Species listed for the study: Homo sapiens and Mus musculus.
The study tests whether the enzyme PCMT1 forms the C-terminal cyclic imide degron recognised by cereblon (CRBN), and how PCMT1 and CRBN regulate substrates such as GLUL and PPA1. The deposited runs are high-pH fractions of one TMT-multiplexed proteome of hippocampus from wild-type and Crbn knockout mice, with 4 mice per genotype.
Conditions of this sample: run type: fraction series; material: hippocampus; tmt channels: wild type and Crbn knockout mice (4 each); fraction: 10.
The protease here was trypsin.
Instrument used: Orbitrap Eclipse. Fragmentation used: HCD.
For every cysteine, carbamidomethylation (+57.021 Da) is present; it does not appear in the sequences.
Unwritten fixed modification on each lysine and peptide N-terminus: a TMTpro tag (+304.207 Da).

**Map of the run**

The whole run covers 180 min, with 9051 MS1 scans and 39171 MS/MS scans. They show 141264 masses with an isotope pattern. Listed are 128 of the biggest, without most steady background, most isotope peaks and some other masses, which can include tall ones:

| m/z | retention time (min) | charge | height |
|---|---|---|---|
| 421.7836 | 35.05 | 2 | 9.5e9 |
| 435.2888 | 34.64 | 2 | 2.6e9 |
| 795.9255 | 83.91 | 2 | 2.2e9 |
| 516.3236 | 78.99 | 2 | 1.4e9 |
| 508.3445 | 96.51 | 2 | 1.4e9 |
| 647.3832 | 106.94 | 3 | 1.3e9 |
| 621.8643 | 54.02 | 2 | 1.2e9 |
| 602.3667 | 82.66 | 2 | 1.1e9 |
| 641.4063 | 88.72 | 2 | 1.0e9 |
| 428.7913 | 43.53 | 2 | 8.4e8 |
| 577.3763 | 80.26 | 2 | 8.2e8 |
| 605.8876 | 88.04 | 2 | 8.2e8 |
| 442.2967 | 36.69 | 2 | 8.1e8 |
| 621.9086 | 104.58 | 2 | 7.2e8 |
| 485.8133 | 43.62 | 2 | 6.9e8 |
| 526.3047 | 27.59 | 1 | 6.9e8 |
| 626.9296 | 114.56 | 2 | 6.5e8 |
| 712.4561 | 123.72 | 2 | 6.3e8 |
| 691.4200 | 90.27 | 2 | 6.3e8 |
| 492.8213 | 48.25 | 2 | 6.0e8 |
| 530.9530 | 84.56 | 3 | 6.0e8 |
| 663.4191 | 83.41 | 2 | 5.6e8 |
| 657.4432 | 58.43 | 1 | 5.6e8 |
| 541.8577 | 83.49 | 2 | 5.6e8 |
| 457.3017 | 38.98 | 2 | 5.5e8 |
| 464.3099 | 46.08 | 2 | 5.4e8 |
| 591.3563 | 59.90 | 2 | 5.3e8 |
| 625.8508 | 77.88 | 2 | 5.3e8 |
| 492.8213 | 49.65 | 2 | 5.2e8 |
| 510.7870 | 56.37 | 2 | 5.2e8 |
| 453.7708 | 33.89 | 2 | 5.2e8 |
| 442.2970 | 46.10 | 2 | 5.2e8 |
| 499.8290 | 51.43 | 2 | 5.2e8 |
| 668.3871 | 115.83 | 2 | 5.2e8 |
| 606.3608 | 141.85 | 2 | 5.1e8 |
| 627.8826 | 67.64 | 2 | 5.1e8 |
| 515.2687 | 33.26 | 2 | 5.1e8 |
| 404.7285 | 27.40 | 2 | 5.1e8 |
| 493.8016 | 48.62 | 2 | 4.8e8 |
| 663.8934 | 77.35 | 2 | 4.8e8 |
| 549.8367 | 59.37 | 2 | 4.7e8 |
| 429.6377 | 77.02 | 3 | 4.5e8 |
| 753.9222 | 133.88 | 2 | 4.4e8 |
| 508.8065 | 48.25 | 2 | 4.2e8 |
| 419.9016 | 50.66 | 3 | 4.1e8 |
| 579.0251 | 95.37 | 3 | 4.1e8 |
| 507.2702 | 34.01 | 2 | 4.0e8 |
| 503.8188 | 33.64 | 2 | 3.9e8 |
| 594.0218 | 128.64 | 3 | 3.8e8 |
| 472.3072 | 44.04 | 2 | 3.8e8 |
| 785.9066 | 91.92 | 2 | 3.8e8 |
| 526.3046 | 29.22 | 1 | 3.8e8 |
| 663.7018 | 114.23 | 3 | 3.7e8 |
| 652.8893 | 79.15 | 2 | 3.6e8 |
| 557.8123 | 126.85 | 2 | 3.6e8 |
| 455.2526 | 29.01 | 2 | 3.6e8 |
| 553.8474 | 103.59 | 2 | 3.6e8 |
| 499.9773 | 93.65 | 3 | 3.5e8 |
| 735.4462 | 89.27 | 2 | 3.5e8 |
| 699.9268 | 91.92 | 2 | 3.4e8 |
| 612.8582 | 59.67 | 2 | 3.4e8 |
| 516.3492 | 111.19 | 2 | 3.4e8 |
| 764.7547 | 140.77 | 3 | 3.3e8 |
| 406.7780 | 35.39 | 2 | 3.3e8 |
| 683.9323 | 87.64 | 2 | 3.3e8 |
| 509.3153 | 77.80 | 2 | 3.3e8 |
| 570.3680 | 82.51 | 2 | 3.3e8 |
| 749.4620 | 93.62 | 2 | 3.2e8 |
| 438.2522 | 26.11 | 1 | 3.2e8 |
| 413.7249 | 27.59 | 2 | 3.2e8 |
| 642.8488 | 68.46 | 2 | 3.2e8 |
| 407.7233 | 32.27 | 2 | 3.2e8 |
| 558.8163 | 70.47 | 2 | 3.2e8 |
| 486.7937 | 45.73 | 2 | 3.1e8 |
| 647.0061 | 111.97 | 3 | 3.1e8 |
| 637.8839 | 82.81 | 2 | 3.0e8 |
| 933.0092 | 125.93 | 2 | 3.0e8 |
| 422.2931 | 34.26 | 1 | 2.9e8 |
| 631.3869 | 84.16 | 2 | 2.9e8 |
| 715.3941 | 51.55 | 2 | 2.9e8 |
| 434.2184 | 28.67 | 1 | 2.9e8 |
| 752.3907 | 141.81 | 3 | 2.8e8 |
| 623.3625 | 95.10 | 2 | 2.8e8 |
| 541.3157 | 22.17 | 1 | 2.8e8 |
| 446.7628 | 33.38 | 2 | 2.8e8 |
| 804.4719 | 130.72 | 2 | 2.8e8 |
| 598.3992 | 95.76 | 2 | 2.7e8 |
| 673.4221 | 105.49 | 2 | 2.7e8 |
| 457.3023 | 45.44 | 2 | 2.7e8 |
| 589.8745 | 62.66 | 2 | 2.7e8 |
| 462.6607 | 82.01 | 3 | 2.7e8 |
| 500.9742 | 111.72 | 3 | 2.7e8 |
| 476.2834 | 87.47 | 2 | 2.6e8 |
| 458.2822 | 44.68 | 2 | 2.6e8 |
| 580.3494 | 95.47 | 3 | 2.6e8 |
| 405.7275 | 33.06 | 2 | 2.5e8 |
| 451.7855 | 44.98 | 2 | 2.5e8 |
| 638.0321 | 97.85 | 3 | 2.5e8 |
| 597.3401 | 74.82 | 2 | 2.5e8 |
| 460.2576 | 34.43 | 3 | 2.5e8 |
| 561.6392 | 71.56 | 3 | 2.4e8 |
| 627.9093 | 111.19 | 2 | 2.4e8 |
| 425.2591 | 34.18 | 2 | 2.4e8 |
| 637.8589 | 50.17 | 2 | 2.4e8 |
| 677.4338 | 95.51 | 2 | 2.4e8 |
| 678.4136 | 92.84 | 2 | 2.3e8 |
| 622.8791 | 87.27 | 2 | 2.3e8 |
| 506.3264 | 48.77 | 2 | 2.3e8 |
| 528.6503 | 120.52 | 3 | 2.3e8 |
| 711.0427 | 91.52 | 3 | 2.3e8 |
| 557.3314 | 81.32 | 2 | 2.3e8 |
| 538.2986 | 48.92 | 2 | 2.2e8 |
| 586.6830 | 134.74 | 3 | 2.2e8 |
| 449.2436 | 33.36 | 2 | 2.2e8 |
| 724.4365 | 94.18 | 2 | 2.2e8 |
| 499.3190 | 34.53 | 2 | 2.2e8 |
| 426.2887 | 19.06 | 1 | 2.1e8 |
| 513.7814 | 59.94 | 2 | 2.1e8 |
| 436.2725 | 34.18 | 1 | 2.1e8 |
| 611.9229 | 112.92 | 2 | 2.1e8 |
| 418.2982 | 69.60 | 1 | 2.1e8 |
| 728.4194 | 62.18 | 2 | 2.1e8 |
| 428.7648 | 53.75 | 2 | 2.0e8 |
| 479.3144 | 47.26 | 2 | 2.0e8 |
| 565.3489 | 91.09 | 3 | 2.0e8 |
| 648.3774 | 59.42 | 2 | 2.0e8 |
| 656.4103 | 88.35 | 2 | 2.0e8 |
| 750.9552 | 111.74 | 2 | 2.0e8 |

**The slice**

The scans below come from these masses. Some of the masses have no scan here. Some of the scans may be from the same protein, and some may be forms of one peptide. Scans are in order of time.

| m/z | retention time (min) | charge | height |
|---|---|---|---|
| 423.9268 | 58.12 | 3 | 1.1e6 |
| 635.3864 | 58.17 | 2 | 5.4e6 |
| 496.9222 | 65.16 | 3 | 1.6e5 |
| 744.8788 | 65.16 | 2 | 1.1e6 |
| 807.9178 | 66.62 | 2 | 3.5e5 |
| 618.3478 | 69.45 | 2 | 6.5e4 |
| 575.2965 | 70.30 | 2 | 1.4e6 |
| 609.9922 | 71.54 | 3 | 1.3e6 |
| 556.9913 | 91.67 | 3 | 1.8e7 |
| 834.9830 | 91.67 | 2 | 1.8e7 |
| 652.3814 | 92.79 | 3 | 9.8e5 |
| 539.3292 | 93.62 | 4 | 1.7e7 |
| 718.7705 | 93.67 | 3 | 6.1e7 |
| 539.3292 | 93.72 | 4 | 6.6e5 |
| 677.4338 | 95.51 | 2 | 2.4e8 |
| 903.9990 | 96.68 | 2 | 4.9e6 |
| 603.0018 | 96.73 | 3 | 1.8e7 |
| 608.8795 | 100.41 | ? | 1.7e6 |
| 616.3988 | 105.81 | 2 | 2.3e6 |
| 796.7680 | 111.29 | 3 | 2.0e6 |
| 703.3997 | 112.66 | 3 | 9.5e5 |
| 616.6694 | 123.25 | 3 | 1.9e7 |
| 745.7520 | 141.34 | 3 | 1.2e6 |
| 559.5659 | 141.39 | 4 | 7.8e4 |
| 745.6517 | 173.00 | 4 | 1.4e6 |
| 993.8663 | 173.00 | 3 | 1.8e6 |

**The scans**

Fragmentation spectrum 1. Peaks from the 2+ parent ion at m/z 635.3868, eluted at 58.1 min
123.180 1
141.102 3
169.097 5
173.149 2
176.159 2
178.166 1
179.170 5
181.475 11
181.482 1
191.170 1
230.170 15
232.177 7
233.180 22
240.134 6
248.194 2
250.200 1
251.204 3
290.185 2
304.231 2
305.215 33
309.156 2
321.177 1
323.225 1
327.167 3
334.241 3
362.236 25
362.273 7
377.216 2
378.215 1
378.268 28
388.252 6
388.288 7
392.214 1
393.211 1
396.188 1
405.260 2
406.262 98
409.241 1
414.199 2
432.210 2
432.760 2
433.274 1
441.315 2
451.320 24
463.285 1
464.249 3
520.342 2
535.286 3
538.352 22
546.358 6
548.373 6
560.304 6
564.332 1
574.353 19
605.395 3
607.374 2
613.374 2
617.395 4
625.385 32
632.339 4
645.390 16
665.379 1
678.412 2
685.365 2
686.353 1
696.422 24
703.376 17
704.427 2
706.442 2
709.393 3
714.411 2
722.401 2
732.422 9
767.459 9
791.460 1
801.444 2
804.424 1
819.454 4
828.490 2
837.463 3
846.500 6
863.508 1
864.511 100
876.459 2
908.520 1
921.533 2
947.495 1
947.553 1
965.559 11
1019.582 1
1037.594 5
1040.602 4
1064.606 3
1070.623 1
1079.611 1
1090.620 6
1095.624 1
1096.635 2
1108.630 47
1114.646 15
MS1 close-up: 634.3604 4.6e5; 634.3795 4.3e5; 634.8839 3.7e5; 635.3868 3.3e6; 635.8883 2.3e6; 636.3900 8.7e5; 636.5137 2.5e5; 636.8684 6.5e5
Possible sequences: {"TPAASSK": "99%"}
Source protein: Lethal(2) giant larvae protein homolog 1 (Llgl1, Q80Y17)
Fragment assignments:
141.10 int PA-CO
169.10 int PA
240.13 int PAA
305.22 whole tag
327.17 int PAAS
378.27 a1
406.26 b1
414.20 int PAASS
432.76 y6(2+)
451.32 y1
520.34 y2-H2O
538.35 y2
546.36 a3
574.35 b3
607.37 y3-H2O
617.40 a4
625.39 y3
645.39 b4
678.41 y4-H2O
696.42 y4
704.43 a5
714.41 b5-H2O
732.42 b5
767.46 y5
791.46 a6
801.44 b6-H2O
819.45 b6
846.50 y6-H2O
864.51 y6

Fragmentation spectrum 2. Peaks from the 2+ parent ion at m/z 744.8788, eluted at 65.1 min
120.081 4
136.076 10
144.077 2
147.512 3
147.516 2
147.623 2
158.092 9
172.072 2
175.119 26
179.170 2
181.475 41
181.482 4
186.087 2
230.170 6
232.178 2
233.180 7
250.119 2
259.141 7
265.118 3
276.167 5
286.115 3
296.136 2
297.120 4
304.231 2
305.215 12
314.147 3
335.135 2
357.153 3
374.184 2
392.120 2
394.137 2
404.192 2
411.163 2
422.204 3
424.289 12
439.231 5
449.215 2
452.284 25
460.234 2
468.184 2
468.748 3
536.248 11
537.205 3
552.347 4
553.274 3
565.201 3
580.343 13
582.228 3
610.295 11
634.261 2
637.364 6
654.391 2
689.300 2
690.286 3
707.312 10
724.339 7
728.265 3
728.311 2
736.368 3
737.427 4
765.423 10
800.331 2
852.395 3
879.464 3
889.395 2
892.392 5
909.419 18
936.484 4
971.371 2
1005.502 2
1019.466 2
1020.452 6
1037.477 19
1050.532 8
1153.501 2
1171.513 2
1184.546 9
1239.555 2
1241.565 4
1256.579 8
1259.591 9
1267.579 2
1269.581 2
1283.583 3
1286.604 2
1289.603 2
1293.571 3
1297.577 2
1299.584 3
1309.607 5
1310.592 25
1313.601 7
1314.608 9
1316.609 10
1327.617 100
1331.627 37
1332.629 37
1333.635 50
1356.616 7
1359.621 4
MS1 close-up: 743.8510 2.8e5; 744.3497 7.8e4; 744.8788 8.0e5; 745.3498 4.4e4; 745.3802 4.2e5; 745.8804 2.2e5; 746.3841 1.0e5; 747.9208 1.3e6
Possible sequences: {"FQGQNGNYTR": "99%"}
Source protein: Large ribosomal subunit protein bL17m (Mrpl17, Q9D8P4)
Fragment assignments:
120.08 imm. F
136.08 imm. Y
158.09 y1-NH3
175.12 y1
259.14 y2-NH3
276.17 y2
286.12 int NGN
305.22 whole tag
314.15 int QGQ
335.14 int GNY
357.15 int GQNG
422.20 y3-NH3
424.29 a1
439.23 y3
452.28 b1
536.25 y4-NH3
552.35 a2
553.27 y4
580.34 b2
610.30 y5
637.36 b3
707.31 y6-NH3
724.34 y6
736.37 p-NH3(2+)
737.43 a4
765.42 b4
852.40 y7
879.46 b5
892.39 y8-NH3
909.42 y8
936.48 b6
1019.47 y9-H2O
1020.45 y9-NH3
1037.48 y9
1050.53 b7

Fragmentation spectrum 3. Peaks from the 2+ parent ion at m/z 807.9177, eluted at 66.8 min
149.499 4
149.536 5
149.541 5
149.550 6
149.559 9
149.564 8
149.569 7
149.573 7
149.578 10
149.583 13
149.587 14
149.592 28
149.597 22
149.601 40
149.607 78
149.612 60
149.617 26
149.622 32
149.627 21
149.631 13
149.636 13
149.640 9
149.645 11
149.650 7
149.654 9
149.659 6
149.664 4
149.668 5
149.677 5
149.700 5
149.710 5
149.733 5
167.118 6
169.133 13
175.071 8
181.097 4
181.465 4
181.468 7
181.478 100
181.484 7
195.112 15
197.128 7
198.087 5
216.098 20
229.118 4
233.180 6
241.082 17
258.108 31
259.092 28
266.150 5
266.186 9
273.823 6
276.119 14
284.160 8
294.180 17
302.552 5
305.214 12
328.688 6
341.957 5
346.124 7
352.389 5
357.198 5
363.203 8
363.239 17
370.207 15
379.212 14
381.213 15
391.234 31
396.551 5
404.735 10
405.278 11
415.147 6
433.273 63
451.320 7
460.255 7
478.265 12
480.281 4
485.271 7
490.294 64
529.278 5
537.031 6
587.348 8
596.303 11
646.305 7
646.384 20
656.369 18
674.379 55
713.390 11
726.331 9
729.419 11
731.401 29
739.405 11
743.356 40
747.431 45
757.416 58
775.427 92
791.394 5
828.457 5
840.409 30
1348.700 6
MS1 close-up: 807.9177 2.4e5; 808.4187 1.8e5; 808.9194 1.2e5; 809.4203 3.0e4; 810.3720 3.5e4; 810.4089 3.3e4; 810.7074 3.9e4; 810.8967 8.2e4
Possible sequences: {"QGPSTPPPVSSQE": "99%"}
Source protein: E3 ubiquitin-protein ligase MARCHF6 (Marchf6, Q6ZQ89)
Fragment assignments:
258.11 y2-H2O
259.09 y2-NH3
266.15 int PVS-H2O
276.12 y2
284.16 int PVS
294.18 int PPV
305.21 whole tag
346.12 y3-NH3
381.21 int PPVS
391.23 int PPPV
405.28 a1
433.27 b1
478.27 int PPPVS
490.29 b2
587.35 b3
596.30 int PPVSSQ
646.31 y6
646.38 a4
656.37 b4-H2O
674.38 b4
726.33 y7-NH3
743.36 y7
747.43 a5
757.42 b5-H2O
775.43 b5
840.41 y8

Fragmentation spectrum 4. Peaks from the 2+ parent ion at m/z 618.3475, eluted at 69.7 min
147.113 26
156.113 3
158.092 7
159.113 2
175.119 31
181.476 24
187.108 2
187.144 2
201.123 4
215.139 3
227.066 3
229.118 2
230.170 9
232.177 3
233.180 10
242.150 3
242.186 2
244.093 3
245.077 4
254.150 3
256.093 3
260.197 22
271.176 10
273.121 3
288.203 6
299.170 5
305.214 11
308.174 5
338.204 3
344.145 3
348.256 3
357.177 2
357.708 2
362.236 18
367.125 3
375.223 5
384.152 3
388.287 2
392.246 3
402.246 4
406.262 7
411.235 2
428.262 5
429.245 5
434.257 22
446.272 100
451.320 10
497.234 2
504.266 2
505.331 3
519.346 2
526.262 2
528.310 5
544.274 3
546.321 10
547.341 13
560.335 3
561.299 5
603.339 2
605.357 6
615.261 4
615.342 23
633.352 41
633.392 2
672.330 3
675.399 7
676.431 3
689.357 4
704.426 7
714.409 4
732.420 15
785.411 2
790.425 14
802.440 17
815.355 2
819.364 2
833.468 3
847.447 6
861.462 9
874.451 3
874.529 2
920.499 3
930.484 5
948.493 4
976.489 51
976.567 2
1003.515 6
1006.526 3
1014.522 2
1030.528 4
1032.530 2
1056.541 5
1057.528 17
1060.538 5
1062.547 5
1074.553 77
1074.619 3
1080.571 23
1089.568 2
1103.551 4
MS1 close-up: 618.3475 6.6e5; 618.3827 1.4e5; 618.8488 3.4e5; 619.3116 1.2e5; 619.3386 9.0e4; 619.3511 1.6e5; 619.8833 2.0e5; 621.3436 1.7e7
Possible sequences: {"ELNEGTLR": "55%", "ENLEGTLR": "5%"}
Fragment assignments (first sequence):
158.09 y1-NH3
175.12 y1
271.18 y2-NH3
288.20 y2
305.21 whole tag
357.18 int LNE
406.26 a1
428.26 y4-H2O
429.25 y4-NH3
434.26 b1
446.27 y4
519.35 a2
547.34 b2
633.39 a3
672.33 y6-NH3
689.36 y6
785.41 y7-NH3
790.43 b4
802.44 y7
847.45 b5
920.50 a6
930.48 b6-H2O
948.49 b6

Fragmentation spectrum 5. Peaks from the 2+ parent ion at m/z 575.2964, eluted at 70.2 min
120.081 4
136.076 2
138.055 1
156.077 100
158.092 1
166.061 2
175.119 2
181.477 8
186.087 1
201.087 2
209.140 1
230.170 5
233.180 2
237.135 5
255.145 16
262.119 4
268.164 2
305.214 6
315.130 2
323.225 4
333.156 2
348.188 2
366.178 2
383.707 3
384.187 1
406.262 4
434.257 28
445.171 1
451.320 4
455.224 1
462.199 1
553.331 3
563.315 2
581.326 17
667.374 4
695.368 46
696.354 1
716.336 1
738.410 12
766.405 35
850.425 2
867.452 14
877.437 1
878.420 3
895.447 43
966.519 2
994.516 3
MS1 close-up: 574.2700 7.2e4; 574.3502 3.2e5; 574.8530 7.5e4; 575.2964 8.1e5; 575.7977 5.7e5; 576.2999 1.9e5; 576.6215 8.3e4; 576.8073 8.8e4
Possible sequences: {"EFNAEVH": "99%"}
Source protein: Large ribosomal subunit protein uL18 (Rpl5, P47962)
Fragment assignments:
120.08 imm. F
156.08 y1
158.09 int NA-CO
186.09 int NA
201.09 int AE
237.14 y2-H2O
255.15 y2
262.12 int FN
305.21 whole tag
315.13 int NAE
333.16 int FNA
366.18 y3-H2O
384.19 y3
406.26 a1
434.26 b1
455.22 y4
462.20 int FNAE
553.33 a2
563.32 b2-H2O
581.33 b2
667.37 a3
695.37 b3
716.34 y6
738.41 a4
766.41 b4
867.45 a5
877.44 b5-H2O
878.42 b5-NH3
895.45 b5
966.52 a6
994.52 b6

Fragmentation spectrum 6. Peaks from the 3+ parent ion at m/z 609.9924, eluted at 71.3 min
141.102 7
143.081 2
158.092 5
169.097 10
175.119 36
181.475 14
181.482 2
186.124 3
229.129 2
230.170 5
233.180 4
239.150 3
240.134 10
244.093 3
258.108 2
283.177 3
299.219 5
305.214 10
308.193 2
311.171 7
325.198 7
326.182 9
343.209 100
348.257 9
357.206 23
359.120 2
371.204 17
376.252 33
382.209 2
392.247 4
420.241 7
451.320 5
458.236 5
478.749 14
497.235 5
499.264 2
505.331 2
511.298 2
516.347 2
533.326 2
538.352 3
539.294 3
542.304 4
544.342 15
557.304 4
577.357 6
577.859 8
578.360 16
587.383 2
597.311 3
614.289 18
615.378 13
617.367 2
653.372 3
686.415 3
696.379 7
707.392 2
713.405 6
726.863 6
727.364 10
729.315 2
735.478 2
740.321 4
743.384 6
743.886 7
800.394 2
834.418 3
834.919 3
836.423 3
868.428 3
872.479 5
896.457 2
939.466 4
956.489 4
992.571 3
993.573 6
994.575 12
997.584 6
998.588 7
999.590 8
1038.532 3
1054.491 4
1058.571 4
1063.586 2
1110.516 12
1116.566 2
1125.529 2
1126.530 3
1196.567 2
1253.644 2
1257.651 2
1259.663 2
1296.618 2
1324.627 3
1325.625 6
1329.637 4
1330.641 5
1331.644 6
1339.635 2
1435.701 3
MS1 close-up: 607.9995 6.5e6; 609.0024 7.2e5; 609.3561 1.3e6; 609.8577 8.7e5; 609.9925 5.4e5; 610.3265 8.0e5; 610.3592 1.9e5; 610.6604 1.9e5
Possible sequences: {"APAAAADAGDVRDPAR": "99%"}
Source protein: Uncharacterized protein C1orf198 homolog (Q8C3W1)
Fragment assignments:
141.10 int PA-CO
143.08 int AA
158.09 y1-NH3
169.10 int PA
175.12 y1
229.13 y2-NH3
240.13 int PAA
244.09 int DAG
258.11 int AAD
305.21 whole tag
311.17 int PAAA
325.20 y3-H2O
326.18 y3-NH3
343.21 y3
348.26 a1
357.21 y6(2+)
359.12 int DAGD
371.20 int DVR
376.25 b1
382.21 int PAAAA
458.24 y4
478.75 y9(2+)
497.24 int PAAAAD
516.35 a3
544.34 b3
587.38 a4
597.31 y5-NH3
615.38 b4
686.42 b5
696.38 y6-NH3
713.41 y6
726.86 y15(2+)
727.36 y15(2+) 13C
743.38 b13(2+)
743.89 b13(2+) 13C
868.43 y8-NH3
872.48 b7
939.47 y9-NH3
956.49 y9
1054.49 y10-NH3
1125.53 y11-NH3
1196.57 y12-NH3
1435.70 y15-NH3

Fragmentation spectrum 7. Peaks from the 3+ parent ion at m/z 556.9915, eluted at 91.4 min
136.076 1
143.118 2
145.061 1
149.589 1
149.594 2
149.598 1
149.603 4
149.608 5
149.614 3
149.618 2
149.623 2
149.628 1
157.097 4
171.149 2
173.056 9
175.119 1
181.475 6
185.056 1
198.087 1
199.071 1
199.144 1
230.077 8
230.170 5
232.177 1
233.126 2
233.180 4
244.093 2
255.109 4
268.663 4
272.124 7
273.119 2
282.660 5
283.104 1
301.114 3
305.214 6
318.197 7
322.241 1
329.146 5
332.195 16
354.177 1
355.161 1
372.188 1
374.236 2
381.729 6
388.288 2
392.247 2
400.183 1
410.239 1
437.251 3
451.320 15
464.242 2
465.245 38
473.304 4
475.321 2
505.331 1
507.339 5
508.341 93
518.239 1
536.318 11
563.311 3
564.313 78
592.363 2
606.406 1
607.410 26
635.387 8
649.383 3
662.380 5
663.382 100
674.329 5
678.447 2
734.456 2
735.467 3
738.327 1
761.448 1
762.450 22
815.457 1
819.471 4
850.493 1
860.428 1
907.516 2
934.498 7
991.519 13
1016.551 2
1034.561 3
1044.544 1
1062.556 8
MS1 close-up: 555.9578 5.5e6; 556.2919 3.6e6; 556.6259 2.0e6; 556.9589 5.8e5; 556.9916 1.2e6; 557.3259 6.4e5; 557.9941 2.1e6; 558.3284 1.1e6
Possible sequences: {"CVVVGDGAVGK": "99%"}
Source protein: Cell division control protein 42 homolog (Cdc42, P60766) (or a close relative)
Fragment assignments:
145.06 int GD-CO
157.10 int VG
171.15 int VV-CO
173.06 int GD
199.14 int VV
230.08 int GDG
244.09 int DGA
272.12 int VGD
301.11 int GDGA
305.21 whole tag
329.15 int VGDG
437.25 a1
451.32 y1
465.25 b1
508.34 y2
536.32 a2
564.31 b2
607.41 y3
635.39 a3
663.38 b3
678.45 y4
734.46 a4
735.47 y5
762.45 b4
819.47 b5
850.49 y6
907.52 y7
934.50 b6
991.52 b7
1034.56 a8
1044.54 b8-H2O
1062.56 b8

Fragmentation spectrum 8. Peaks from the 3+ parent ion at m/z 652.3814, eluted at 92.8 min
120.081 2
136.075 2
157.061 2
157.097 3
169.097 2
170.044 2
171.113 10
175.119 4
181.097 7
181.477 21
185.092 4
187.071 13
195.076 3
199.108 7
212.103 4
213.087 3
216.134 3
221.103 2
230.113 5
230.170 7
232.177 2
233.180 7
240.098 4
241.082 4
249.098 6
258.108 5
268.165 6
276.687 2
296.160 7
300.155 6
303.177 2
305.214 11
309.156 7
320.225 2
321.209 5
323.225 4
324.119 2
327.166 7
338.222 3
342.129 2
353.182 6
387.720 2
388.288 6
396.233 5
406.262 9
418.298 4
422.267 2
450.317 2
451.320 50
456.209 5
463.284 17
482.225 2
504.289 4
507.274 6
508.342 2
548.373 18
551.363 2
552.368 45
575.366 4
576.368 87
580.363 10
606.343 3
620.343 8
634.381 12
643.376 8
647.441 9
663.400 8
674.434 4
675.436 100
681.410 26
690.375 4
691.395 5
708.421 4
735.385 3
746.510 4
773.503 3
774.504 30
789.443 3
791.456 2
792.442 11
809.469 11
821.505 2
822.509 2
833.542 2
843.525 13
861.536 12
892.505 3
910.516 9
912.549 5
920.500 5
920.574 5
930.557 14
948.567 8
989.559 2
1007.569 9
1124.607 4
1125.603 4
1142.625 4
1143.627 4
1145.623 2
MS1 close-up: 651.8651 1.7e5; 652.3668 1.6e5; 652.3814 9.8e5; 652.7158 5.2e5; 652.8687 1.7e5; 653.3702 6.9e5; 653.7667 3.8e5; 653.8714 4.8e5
Possible sequences: {"TGLVVSSPTQETK": "99%"}
Source protein: Transmembrane protein 19 (Tmem19, Q91W52)
Fragment assignments:
157.10 int SP-CO
171.11 int GL
181.10 int PT-H2O
185.09 int SP
199.11 int PT
212.10 int TQ-H2O
230.11 int TQ
240.10 int QE-H2O
258.11 int QE
276.69 y2(2+)
305.21 whole tag
309.16 int PTQ-H2O
327.17 int PTQ
396.23 y4-H2O(2+)
406.26 b1
451.32 y1
456.21 int PTQE
463.28 b2
504.29 y6(2+)
548.37 a3
552.37 y2
576.37 b3
647.44 a4
663.40 y3-H2O
675.44 b4
681.41 y3
746.51 a5
774.50 b5
791.46 y4-H2O
792.44 y4-NH3
809.47 y4
833.54 a6
843.53 b6-H2O
861.54 b6
892.51 y5-H2O
910.52 y5
920.57 a7
930.56 b7-H2O
948.57 b7
989.56 y6-H2O
1007.57 y6

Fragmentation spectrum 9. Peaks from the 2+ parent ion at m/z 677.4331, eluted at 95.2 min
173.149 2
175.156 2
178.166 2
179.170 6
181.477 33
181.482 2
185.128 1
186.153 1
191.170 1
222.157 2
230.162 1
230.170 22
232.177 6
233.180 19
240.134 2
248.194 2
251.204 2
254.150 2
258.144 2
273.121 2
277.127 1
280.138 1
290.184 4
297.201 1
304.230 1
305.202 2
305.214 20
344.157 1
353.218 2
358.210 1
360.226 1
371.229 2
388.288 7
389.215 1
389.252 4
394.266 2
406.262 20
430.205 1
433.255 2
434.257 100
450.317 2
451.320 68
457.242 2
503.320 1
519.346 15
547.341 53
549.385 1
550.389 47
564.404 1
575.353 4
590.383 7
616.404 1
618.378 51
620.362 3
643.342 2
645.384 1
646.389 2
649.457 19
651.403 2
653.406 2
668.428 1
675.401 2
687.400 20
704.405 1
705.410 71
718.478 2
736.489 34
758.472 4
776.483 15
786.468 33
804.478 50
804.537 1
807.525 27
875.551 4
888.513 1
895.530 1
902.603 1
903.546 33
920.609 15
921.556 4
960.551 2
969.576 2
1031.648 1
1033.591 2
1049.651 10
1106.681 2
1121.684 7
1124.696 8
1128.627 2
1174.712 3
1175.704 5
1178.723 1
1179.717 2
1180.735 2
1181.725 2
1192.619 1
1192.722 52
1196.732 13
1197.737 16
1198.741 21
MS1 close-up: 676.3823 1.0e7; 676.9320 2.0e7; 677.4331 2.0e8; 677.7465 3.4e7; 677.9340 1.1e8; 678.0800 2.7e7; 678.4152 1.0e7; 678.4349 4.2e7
Possible sequences: {"EIASVVK": "99%"}
Source protein: Aspartate aminotransferase, mitochondrial (Got2, P05202)
Fragment assignments:
185.13 int IA
240.13 int ASV-H2O
258.14 int ASV
305.21 whole tag
371.23 int IASV
406.26 a1
434.26 b1
451.32 y1
519.35 a2
547.34 b2
550.39 y2
590.38 a3
618.38 b3
649.46 y3
668.43 p-H2O(2+)
687.40 b4-H2O
705.41 b4
718.48 y4-H2O
736.49 y4
776.48 a5
786.47 b5-H2O
804.48 b5
807.53 y5
875.55 a6
902.60 y6-H2O
903.55 b6
920.61 y6

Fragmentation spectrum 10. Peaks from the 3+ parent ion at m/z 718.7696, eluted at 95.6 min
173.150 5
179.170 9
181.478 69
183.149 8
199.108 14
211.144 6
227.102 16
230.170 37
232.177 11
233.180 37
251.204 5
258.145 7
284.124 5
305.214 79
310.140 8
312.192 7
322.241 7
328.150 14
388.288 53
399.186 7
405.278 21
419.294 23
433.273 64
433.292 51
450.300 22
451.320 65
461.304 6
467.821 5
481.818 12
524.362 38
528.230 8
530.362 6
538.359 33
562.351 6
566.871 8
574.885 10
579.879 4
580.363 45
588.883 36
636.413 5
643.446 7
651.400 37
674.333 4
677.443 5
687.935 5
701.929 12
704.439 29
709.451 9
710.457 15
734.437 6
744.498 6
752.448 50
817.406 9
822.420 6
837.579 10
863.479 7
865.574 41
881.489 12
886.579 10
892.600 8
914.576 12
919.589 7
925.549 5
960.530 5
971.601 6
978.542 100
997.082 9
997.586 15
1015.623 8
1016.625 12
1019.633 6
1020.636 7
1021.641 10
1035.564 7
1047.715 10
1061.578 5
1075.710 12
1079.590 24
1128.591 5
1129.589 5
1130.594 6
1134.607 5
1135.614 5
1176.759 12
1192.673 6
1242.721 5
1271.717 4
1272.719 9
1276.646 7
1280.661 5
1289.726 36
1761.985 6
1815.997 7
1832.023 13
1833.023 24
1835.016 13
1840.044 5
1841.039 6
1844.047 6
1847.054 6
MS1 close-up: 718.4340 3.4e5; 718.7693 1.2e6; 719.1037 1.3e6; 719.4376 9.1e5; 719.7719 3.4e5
Possible sequences: {"QKPITPETAEK": "99%"}
Source protein: Cell division control protein 42 homolog (Cdc42, P60766)
Fragment assignments:
183.15 int PI-CO
199.11 int TP
211.14 int PI
227.10 int PE
305.21 whole tag
310.14 int TPE-H2O
312.19 int PIT
328.15 int TPE
399.19 int PETA
405.28 a1
433.27 b1
433.29 b2(2+)
451.32 y1
481.82 b3(2+)
528.23 int PETAE
530.36 int KP
538.36 b4(2+)
562.35 y2-H2O
579.88 b5-H2O(2+)
580.36 y2
588.88 b5(2+)
643.45 int KPI
651.40 y3
701.93 b7(2+)
734.44 y4-H2O
744.50 int KPIT
752.45 y4
837.58 a2
863.48 y5-H2O
865.57 b2
881.49 y5
960.53 y6-H2O
978.54 y6
1047.72 a4
1061.58 y7-H2O
1075.71 b4
1079.59 y7
1176.76 b5
1192.67 y8
1271.72 y9-H2O
1289.73 y9

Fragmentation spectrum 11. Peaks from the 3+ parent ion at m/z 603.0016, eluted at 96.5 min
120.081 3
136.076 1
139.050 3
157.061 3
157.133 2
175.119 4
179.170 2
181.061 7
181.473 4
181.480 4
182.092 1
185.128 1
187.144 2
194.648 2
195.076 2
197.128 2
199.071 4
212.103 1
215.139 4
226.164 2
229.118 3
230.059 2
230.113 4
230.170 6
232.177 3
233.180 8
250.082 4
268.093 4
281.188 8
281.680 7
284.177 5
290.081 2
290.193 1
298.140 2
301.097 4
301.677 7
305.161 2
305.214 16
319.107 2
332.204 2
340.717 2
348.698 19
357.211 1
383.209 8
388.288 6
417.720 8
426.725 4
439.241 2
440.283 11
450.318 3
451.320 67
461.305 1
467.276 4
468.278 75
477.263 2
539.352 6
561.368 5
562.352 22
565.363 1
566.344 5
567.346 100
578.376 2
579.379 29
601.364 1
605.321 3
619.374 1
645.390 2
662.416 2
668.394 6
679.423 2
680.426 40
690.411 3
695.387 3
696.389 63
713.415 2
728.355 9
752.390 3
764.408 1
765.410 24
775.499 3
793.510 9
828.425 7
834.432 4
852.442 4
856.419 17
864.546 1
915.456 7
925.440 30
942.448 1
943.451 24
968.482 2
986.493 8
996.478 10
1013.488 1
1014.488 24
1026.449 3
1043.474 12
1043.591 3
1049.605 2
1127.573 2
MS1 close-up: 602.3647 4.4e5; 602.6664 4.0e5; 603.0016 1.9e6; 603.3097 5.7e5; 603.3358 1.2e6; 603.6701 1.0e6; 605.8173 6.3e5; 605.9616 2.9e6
Possible sequences: {"YVECSALTQK": "99%"}
Source protein: Cell division control protein 42 homolog (Cdc42, P60766) (or a close relative)
Fragment assignments:
136.08 imm. Y
157.13 int AL-CO
185.13 int AL
187.14 int LT-CO
197.13 int LT-H2O
212.10 int TQ-H2O
215.14 int LT
226.16 y1(2+)
229.12 int VE
230.11 int TQ
281.68 y2-NH3(2+)
290.08 int EC
290.19 y2(2+)
301.10 int CSA-H2O
305.21 whole tag
319.11 int CSA
332.20 y3-NH3(2+)
340.72 y3(2+)
440.28 a1
451.32 y1
468.28 b1
539.35 a2
561.37 y2-H2O
562.35 y2-NH3
567.35 b2
579.38 y2
662.42 y3-H2O
668.39 a3
680.43 y3
696.39 b3
775.50 y4-H2O
793.51 y4
828.43 a4
856.42 b4
864.55 y5
915.46 a5
925.44 b5-H2O
943.45 b5
986.49 a6
996.48 b6-H2O
1014.49 b6
1127.57 b7

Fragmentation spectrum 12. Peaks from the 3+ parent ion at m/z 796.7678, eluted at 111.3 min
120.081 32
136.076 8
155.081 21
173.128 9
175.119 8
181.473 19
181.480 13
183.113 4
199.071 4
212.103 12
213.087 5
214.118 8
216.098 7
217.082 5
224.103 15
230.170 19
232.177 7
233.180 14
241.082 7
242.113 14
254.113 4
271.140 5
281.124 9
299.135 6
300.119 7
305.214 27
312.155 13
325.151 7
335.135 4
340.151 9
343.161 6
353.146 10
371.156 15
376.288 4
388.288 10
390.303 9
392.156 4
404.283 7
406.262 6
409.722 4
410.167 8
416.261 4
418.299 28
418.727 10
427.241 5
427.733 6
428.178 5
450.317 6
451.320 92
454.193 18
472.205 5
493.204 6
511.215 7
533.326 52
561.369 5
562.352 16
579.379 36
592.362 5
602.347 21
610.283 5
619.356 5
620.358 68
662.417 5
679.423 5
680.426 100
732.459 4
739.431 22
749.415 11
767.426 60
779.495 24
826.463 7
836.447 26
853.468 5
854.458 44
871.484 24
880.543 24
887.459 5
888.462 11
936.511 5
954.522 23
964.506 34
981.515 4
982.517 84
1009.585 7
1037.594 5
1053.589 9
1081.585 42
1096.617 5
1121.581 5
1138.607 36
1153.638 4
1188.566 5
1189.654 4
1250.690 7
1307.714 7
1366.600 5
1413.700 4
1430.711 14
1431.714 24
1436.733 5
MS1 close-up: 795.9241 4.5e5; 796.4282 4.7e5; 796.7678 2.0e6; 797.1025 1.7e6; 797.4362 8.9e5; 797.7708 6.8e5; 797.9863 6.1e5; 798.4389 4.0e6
Possible sequences: {"LDSFSQVGPGSETVTQK": "99%"}
Source protein: Zinc finger protein 638 (Znf638, Q61464)
Fragment assignments:
120.08 imm. F
155.08 int GP
199.07 int SE-H2O
212.10 int GPG
216.10 int SQ
217.08 int SE
224.10 int PGS-H2O
242.11 int PGS
299.14 int GPGS
305.21 whole tag
371.16 int PGSE
390.30 a1
418.30 b1
451.32 y1
472.21 int PGSET
533.33 b2
561.37 y2-H2O
562.35 y2-NH3
579.38 y2
592.36 a3
602.35 b3-H2O
620.36 b3
662.42 y3-H2O
680.43 y3
739.43 a4
749.42 b4-H2O
767.43 b4
779.50 y4
826.46 a5
836.45 b5-H2O
854.46 b5
880.54 y5
954.52 a6
964.51 b6-H2O
982.52 b6
1009.59 y6
1053.59 a7
1081.59 b7
1096.62 y7
1121.58 b8-NH3
1138.61 b8
1153.64 y8
1250.69 y9
1307.71 y10

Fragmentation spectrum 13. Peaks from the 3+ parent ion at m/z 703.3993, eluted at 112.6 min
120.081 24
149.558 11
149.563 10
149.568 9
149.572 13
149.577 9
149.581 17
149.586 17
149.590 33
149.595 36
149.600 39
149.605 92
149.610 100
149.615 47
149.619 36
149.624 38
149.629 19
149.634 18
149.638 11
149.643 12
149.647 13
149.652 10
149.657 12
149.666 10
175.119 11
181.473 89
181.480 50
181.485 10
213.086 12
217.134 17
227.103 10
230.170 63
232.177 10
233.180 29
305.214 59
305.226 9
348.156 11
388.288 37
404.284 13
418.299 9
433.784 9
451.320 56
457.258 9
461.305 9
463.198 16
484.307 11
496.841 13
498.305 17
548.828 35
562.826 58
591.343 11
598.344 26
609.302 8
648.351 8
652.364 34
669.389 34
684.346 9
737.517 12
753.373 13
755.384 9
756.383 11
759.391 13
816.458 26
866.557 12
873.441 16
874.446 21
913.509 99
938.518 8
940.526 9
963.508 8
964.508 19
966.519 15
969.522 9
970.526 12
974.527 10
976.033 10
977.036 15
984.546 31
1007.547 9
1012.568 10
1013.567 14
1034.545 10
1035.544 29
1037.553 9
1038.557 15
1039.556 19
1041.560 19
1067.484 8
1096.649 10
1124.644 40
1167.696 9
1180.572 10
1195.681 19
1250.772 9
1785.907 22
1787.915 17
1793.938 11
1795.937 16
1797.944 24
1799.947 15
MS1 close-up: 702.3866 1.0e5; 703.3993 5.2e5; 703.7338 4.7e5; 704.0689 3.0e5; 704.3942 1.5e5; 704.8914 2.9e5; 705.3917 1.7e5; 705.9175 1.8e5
Possible sequences: {"KEEEAPFW[Dioxidation]K": "90%"}
Source protein: Uncharacterized protein C1orf198 homolog (Q8C3W1)
Fragment assignments:
120.08 imm. F
305.21 whole tag
433.78 b2(2+)
451.32 y1
457.26 y4(2+)
463.20 int PFW[Dioxidation]
498.31 b3(2+)
562.83 b4(2+)
598.34 b5(2+)
652.36 y2-NH3
669.39 y2
737.52 b1
816.46 y3
866.56 b2
913.51 y4
984.55 y5
1096.65 a4
1124.64 b4
1195.68 b5

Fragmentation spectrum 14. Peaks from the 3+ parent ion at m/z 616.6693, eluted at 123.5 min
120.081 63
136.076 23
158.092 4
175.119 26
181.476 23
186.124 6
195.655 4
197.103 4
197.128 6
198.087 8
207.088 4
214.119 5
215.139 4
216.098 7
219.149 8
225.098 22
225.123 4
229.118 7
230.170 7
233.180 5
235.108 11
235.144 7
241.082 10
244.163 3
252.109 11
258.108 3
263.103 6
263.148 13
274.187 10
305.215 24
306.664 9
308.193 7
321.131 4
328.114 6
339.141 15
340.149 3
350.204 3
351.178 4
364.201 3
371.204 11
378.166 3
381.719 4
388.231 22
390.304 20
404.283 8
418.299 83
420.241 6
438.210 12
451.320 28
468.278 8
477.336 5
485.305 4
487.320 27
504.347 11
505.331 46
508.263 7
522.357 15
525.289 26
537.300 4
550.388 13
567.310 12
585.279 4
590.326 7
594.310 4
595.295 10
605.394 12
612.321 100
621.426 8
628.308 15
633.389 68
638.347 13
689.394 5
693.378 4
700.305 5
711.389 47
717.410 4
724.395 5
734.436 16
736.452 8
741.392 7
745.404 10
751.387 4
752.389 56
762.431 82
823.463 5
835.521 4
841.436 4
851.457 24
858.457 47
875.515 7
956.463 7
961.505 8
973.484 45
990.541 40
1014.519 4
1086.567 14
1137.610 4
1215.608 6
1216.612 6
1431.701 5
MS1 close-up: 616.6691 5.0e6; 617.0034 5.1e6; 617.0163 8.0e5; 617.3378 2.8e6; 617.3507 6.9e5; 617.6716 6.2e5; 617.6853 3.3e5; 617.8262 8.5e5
Possible sequences: {"LSQELDFVSHNVR": "99%"}
Source protein: Nucleobindin-1 (Nucb1, Q02819)
Fragment assignments:
120.08 imm. F
158.09 y1-NH3
175.12 y1
186.12 int NV-CO
197.10 int SH-CO
198.09 int SQ-H2O
207.09 int SH-H2O
214.12 int NV
216.10 int SQ
225.10 int SH
229.12 int LD
235.11 int DF-CO
252.11 int HN
258.11 int QE
263.10 int DF
263.15 y4(2+)
274.19 y2
305.22 whole tag
306.66 y5(2+)
321.13 int SHN-H2O
339.14 int SHN
351.18 int HNV
371.20 y3-NH3
388.23 y3
390.30 a1
418.30 b1
438.21 int VSHN
477.34 a2
487.32 b2-H2O
505.33 b2
508.26 y4-NH3
525.29 y4
594.31 y5-H2O
595.30 y5-NH3
605.39 a3
612.32 y5
633.39 b3
693.38 y6-H2O
711.39 y6
734.44 a4
745.40 b4-NH3
762.43 b4
841.44 y7-NH3
858.46 y7
875.52 b5
956.46 y8-NH3
973.48 y8
990.54 b6
1086.57 y9
1137.61 b7
1215.61 y10
1216.61 y10 13C

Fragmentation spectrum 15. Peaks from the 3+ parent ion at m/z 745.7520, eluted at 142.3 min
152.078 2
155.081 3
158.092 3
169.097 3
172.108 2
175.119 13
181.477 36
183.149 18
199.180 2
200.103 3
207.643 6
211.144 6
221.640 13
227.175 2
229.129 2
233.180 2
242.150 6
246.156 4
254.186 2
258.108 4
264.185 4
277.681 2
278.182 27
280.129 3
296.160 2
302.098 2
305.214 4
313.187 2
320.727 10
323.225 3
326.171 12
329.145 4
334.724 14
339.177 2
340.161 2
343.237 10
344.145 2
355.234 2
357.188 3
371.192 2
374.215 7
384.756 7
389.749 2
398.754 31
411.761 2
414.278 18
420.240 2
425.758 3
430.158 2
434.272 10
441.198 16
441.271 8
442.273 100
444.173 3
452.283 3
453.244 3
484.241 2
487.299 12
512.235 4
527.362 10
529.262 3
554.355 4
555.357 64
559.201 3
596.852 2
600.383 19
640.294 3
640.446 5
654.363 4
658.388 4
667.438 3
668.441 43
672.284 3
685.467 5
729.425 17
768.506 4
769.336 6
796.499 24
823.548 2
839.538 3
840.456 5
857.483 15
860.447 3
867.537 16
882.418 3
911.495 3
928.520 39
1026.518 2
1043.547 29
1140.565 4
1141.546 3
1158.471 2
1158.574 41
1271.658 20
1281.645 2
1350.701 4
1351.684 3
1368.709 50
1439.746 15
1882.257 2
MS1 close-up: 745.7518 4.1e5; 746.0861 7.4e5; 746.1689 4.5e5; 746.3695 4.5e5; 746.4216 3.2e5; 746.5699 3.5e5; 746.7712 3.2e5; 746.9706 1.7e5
Possible sequences: {"HLLQAPLDDAQEILQAR": "99%"}
Source protein: Protein transport protein Sec23B (Sec23b, Q9D662)
Fragment assignments:
158.09 y1-NH3
169.10 int AP
172.11 int QA-CO
175.12 y1
183.15 int PL-CO
199.18 int LL-CO
200.10 int QA
211.14 int PL
221.64 b1(2+)
227.18 int LL
229.13 y2-NH3
242.15 int LQ
246.16 y2
258.11 int QE
278.18 b2(2+)
302.10 int DDA
305.21 whole tag
313.19 int LQA
326.17 int PLD
329.15 int AQE
334.72 b3(2+)
344.15 int LDD
355.23 int LLQ
357.19 y3-NH3
371.19 int QEI
374.22 y3
389.75 b4-H2O(2+)
398.75 b4(2+)
414.28 a1
420.24 y7-H2O(2+)
425.76 b5-NH3(2+)
430.16 int DDAQ
434.27 b5(2+)
441.20 int PLDD
442.27 b1
444.17 int DAQE
487.30 y4
512.24 int PLDDA
527.36 a2
555.36 b2
596.85 b8(2+)
600.38 y5
640.29 int PLDDAQ
640.45 a3
654.36 b9(2+)
668.44 b3
729.43 y6
768.51 a4
796.50 b4
839.54 a5
840.46 y7-NH3
857.48 y7
867.54 b5
911.50 y8-NH3
928.52 y8
1026.52 y9-NH3
1043.55 y9
1140.57 y10-H2O
1141.55 y10-NH3
1158.57 y10
1271.66 y11
1350.70 y12-H2O
1351.68 y12-NH3
1368.71 y12
1439.75 y13

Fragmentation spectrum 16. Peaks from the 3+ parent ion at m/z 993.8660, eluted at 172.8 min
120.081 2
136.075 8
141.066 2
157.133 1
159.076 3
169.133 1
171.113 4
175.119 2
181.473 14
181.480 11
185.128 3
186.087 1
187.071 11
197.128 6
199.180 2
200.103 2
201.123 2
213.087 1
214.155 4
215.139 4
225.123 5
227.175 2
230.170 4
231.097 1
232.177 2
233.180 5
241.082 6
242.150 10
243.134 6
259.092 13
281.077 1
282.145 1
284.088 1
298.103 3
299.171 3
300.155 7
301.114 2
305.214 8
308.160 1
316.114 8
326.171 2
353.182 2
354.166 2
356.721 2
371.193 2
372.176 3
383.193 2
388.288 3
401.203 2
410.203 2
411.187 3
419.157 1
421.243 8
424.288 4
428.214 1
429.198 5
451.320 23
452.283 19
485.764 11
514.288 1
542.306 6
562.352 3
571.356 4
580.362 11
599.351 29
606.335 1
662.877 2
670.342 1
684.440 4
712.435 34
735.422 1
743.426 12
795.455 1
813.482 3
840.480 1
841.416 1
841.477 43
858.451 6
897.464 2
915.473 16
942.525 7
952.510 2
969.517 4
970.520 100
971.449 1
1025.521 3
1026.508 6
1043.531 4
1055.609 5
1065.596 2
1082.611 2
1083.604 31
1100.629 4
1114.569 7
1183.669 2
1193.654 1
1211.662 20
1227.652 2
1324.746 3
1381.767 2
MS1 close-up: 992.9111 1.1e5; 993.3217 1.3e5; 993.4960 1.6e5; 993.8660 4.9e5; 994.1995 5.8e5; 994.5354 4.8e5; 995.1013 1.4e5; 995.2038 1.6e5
Possible sequences: {"FFLEEIQLGEELLAQGDYEK": "99%"}
Source protein: Mitochondrial import receptor subunit TOM20 homolog (Tomm20, Q9DCC8)
Fragment assignments:
120.08 imm. F
136.08 imm. Y
157.13 int LA-CO
159.08 int GE-CO
171.11 int LG
185.13 int LA
186.09 int QG
187.07 int GE
199.18 int LL-CO
200.10 int AQ
214.16 int IQ-CO
215.14 int LE-CO
225.12 int LE-H2O
227.18 int LL
231.10 int EE-CO
241.08 int EE-H2O
242.15 int IQ
243.13 int LE
259.09 int EE
282.15 int LGE-H2O
298.10 int GEE-H2O
299.17 int QLG
300.16 int LGE
301.11 int QGD
305.21 whole tag
316.11 int GEE
353.18 int EIQ-H2O
354.17 int LEE-H2O
371.19 int EIQ
372.18 int LEE
424.29 a1
428.21 int QLGE
429.20 int LGEE
451.32 y1
452.28 b1
562.35 y2-H2O
571.36 a2
580.36 y2
599.35 b2
684.44 a3
712.44 b3
743.43 y3
813.48 a4
841.48 b4
858.45 y4
897.46 y5-H2O
915.47 y5
942.53 a5
952.51 b5-H2O
970.52 b5
1025.52 y6-H2O
1026.51 y6-NH3
1043.53 y6
1055.61 a6
1065.60 b6-H2O
1083.60 b6
1114.57 y7
1183.67 a7
1193.65 b7-H2O
1211.66 b7
1227.65 y8
1324.75 b8
1381.77 b9

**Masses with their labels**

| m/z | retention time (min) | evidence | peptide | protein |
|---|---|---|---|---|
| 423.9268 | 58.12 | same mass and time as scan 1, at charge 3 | TPAASSK | Llgl1 |
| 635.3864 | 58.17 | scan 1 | TPAASSK | Llgl1 |
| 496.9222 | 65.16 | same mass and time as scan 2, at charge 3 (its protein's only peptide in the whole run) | FQGQNGNYTR | Mrpl17 (rests on one peptide) |
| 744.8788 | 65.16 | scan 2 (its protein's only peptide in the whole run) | FQGQNGNYTR | Mrpl17 (rests on one peptide) |
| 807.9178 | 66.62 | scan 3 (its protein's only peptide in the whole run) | QGPSTPPPVSSQE | Marchf6 (rests on one peptide) |
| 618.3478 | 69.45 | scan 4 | ELNEGTLR (uncertain) | - |
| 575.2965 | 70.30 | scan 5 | EFNAEVH | Rpl5 |
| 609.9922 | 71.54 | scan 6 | APAAAADAGDVRDPAR | Uncharacterized protein C1orf198 homolog (Q8C3W1) |
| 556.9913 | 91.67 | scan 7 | CVVVGDGAVGK | Cdc42 (or a close relative) |
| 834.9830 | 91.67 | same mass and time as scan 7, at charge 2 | CVVVGDGAVGK | Cdc42 (or a close relative) |
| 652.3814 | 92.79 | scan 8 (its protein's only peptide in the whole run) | TGLVVSSPTQETK | Tmem19 (rests on one peptide) |
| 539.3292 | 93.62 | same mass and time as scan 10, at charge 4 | QKPITPETAEK | Cdc42 |
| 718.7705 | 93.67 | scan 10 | QKPITPETAEK | Cdc42 |
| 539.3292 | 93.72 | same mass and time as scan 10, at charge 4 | QKPITPETAEK | Cdc42 |
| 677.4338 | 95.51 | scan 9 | EIASVVK | Got2 |
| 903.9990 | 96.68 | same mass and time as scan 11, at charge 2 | YVECSALTQK | Cdc42 (or a close relative) |
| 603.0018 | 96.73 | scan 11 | YVECSALTQK | Cdc42 (or a close relative) |
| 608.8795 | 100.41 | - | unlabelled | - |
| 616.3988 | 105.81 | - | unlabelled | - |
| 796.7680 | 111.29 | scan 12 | LDSFSQVGPGSETVTQK | Znf638 |
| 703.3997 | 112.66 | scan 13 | KEEEAPFW[Dioxidation]K | Uncharacterized protein C1orf198 homolog (Q8C3W1) |
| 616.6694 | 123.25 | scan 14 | LSQELDFVSHNVR | Nucb1 |
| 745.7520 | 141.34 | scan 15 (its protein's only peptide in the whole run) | HLLQAPLDDAQEILQAR | Sec23b (rests on one peptide) |
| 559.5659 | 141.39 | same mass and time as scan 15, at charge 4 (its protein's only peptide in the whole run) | HLLQAPLDDAQEILQAR | Sec23b (rests on one peptide) |
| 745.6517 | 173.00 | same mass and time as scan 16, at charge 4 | FFLEEIQLGEELLAQGDYEK | Tomm20 |
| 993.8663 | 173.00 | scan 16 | FFLEEIQLGEELLAQGDYEK | Tomm20 |

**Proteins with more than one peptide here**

- Scans 6 and 13: 2 peptides of Uncharacterized protein C1orf198 homolog (Q8C3W1). These scans cover residues 79-94 and 185-193 of its 322 residues.
- Scans 7, 10 and 11: 3 peptides of Cell division control protein 42 homolog (Cdc42, P60766). These scans cover residues 6-16, 134-144 and 154-163 of its 191 residues. 2 of the peptides could also come from a close relative.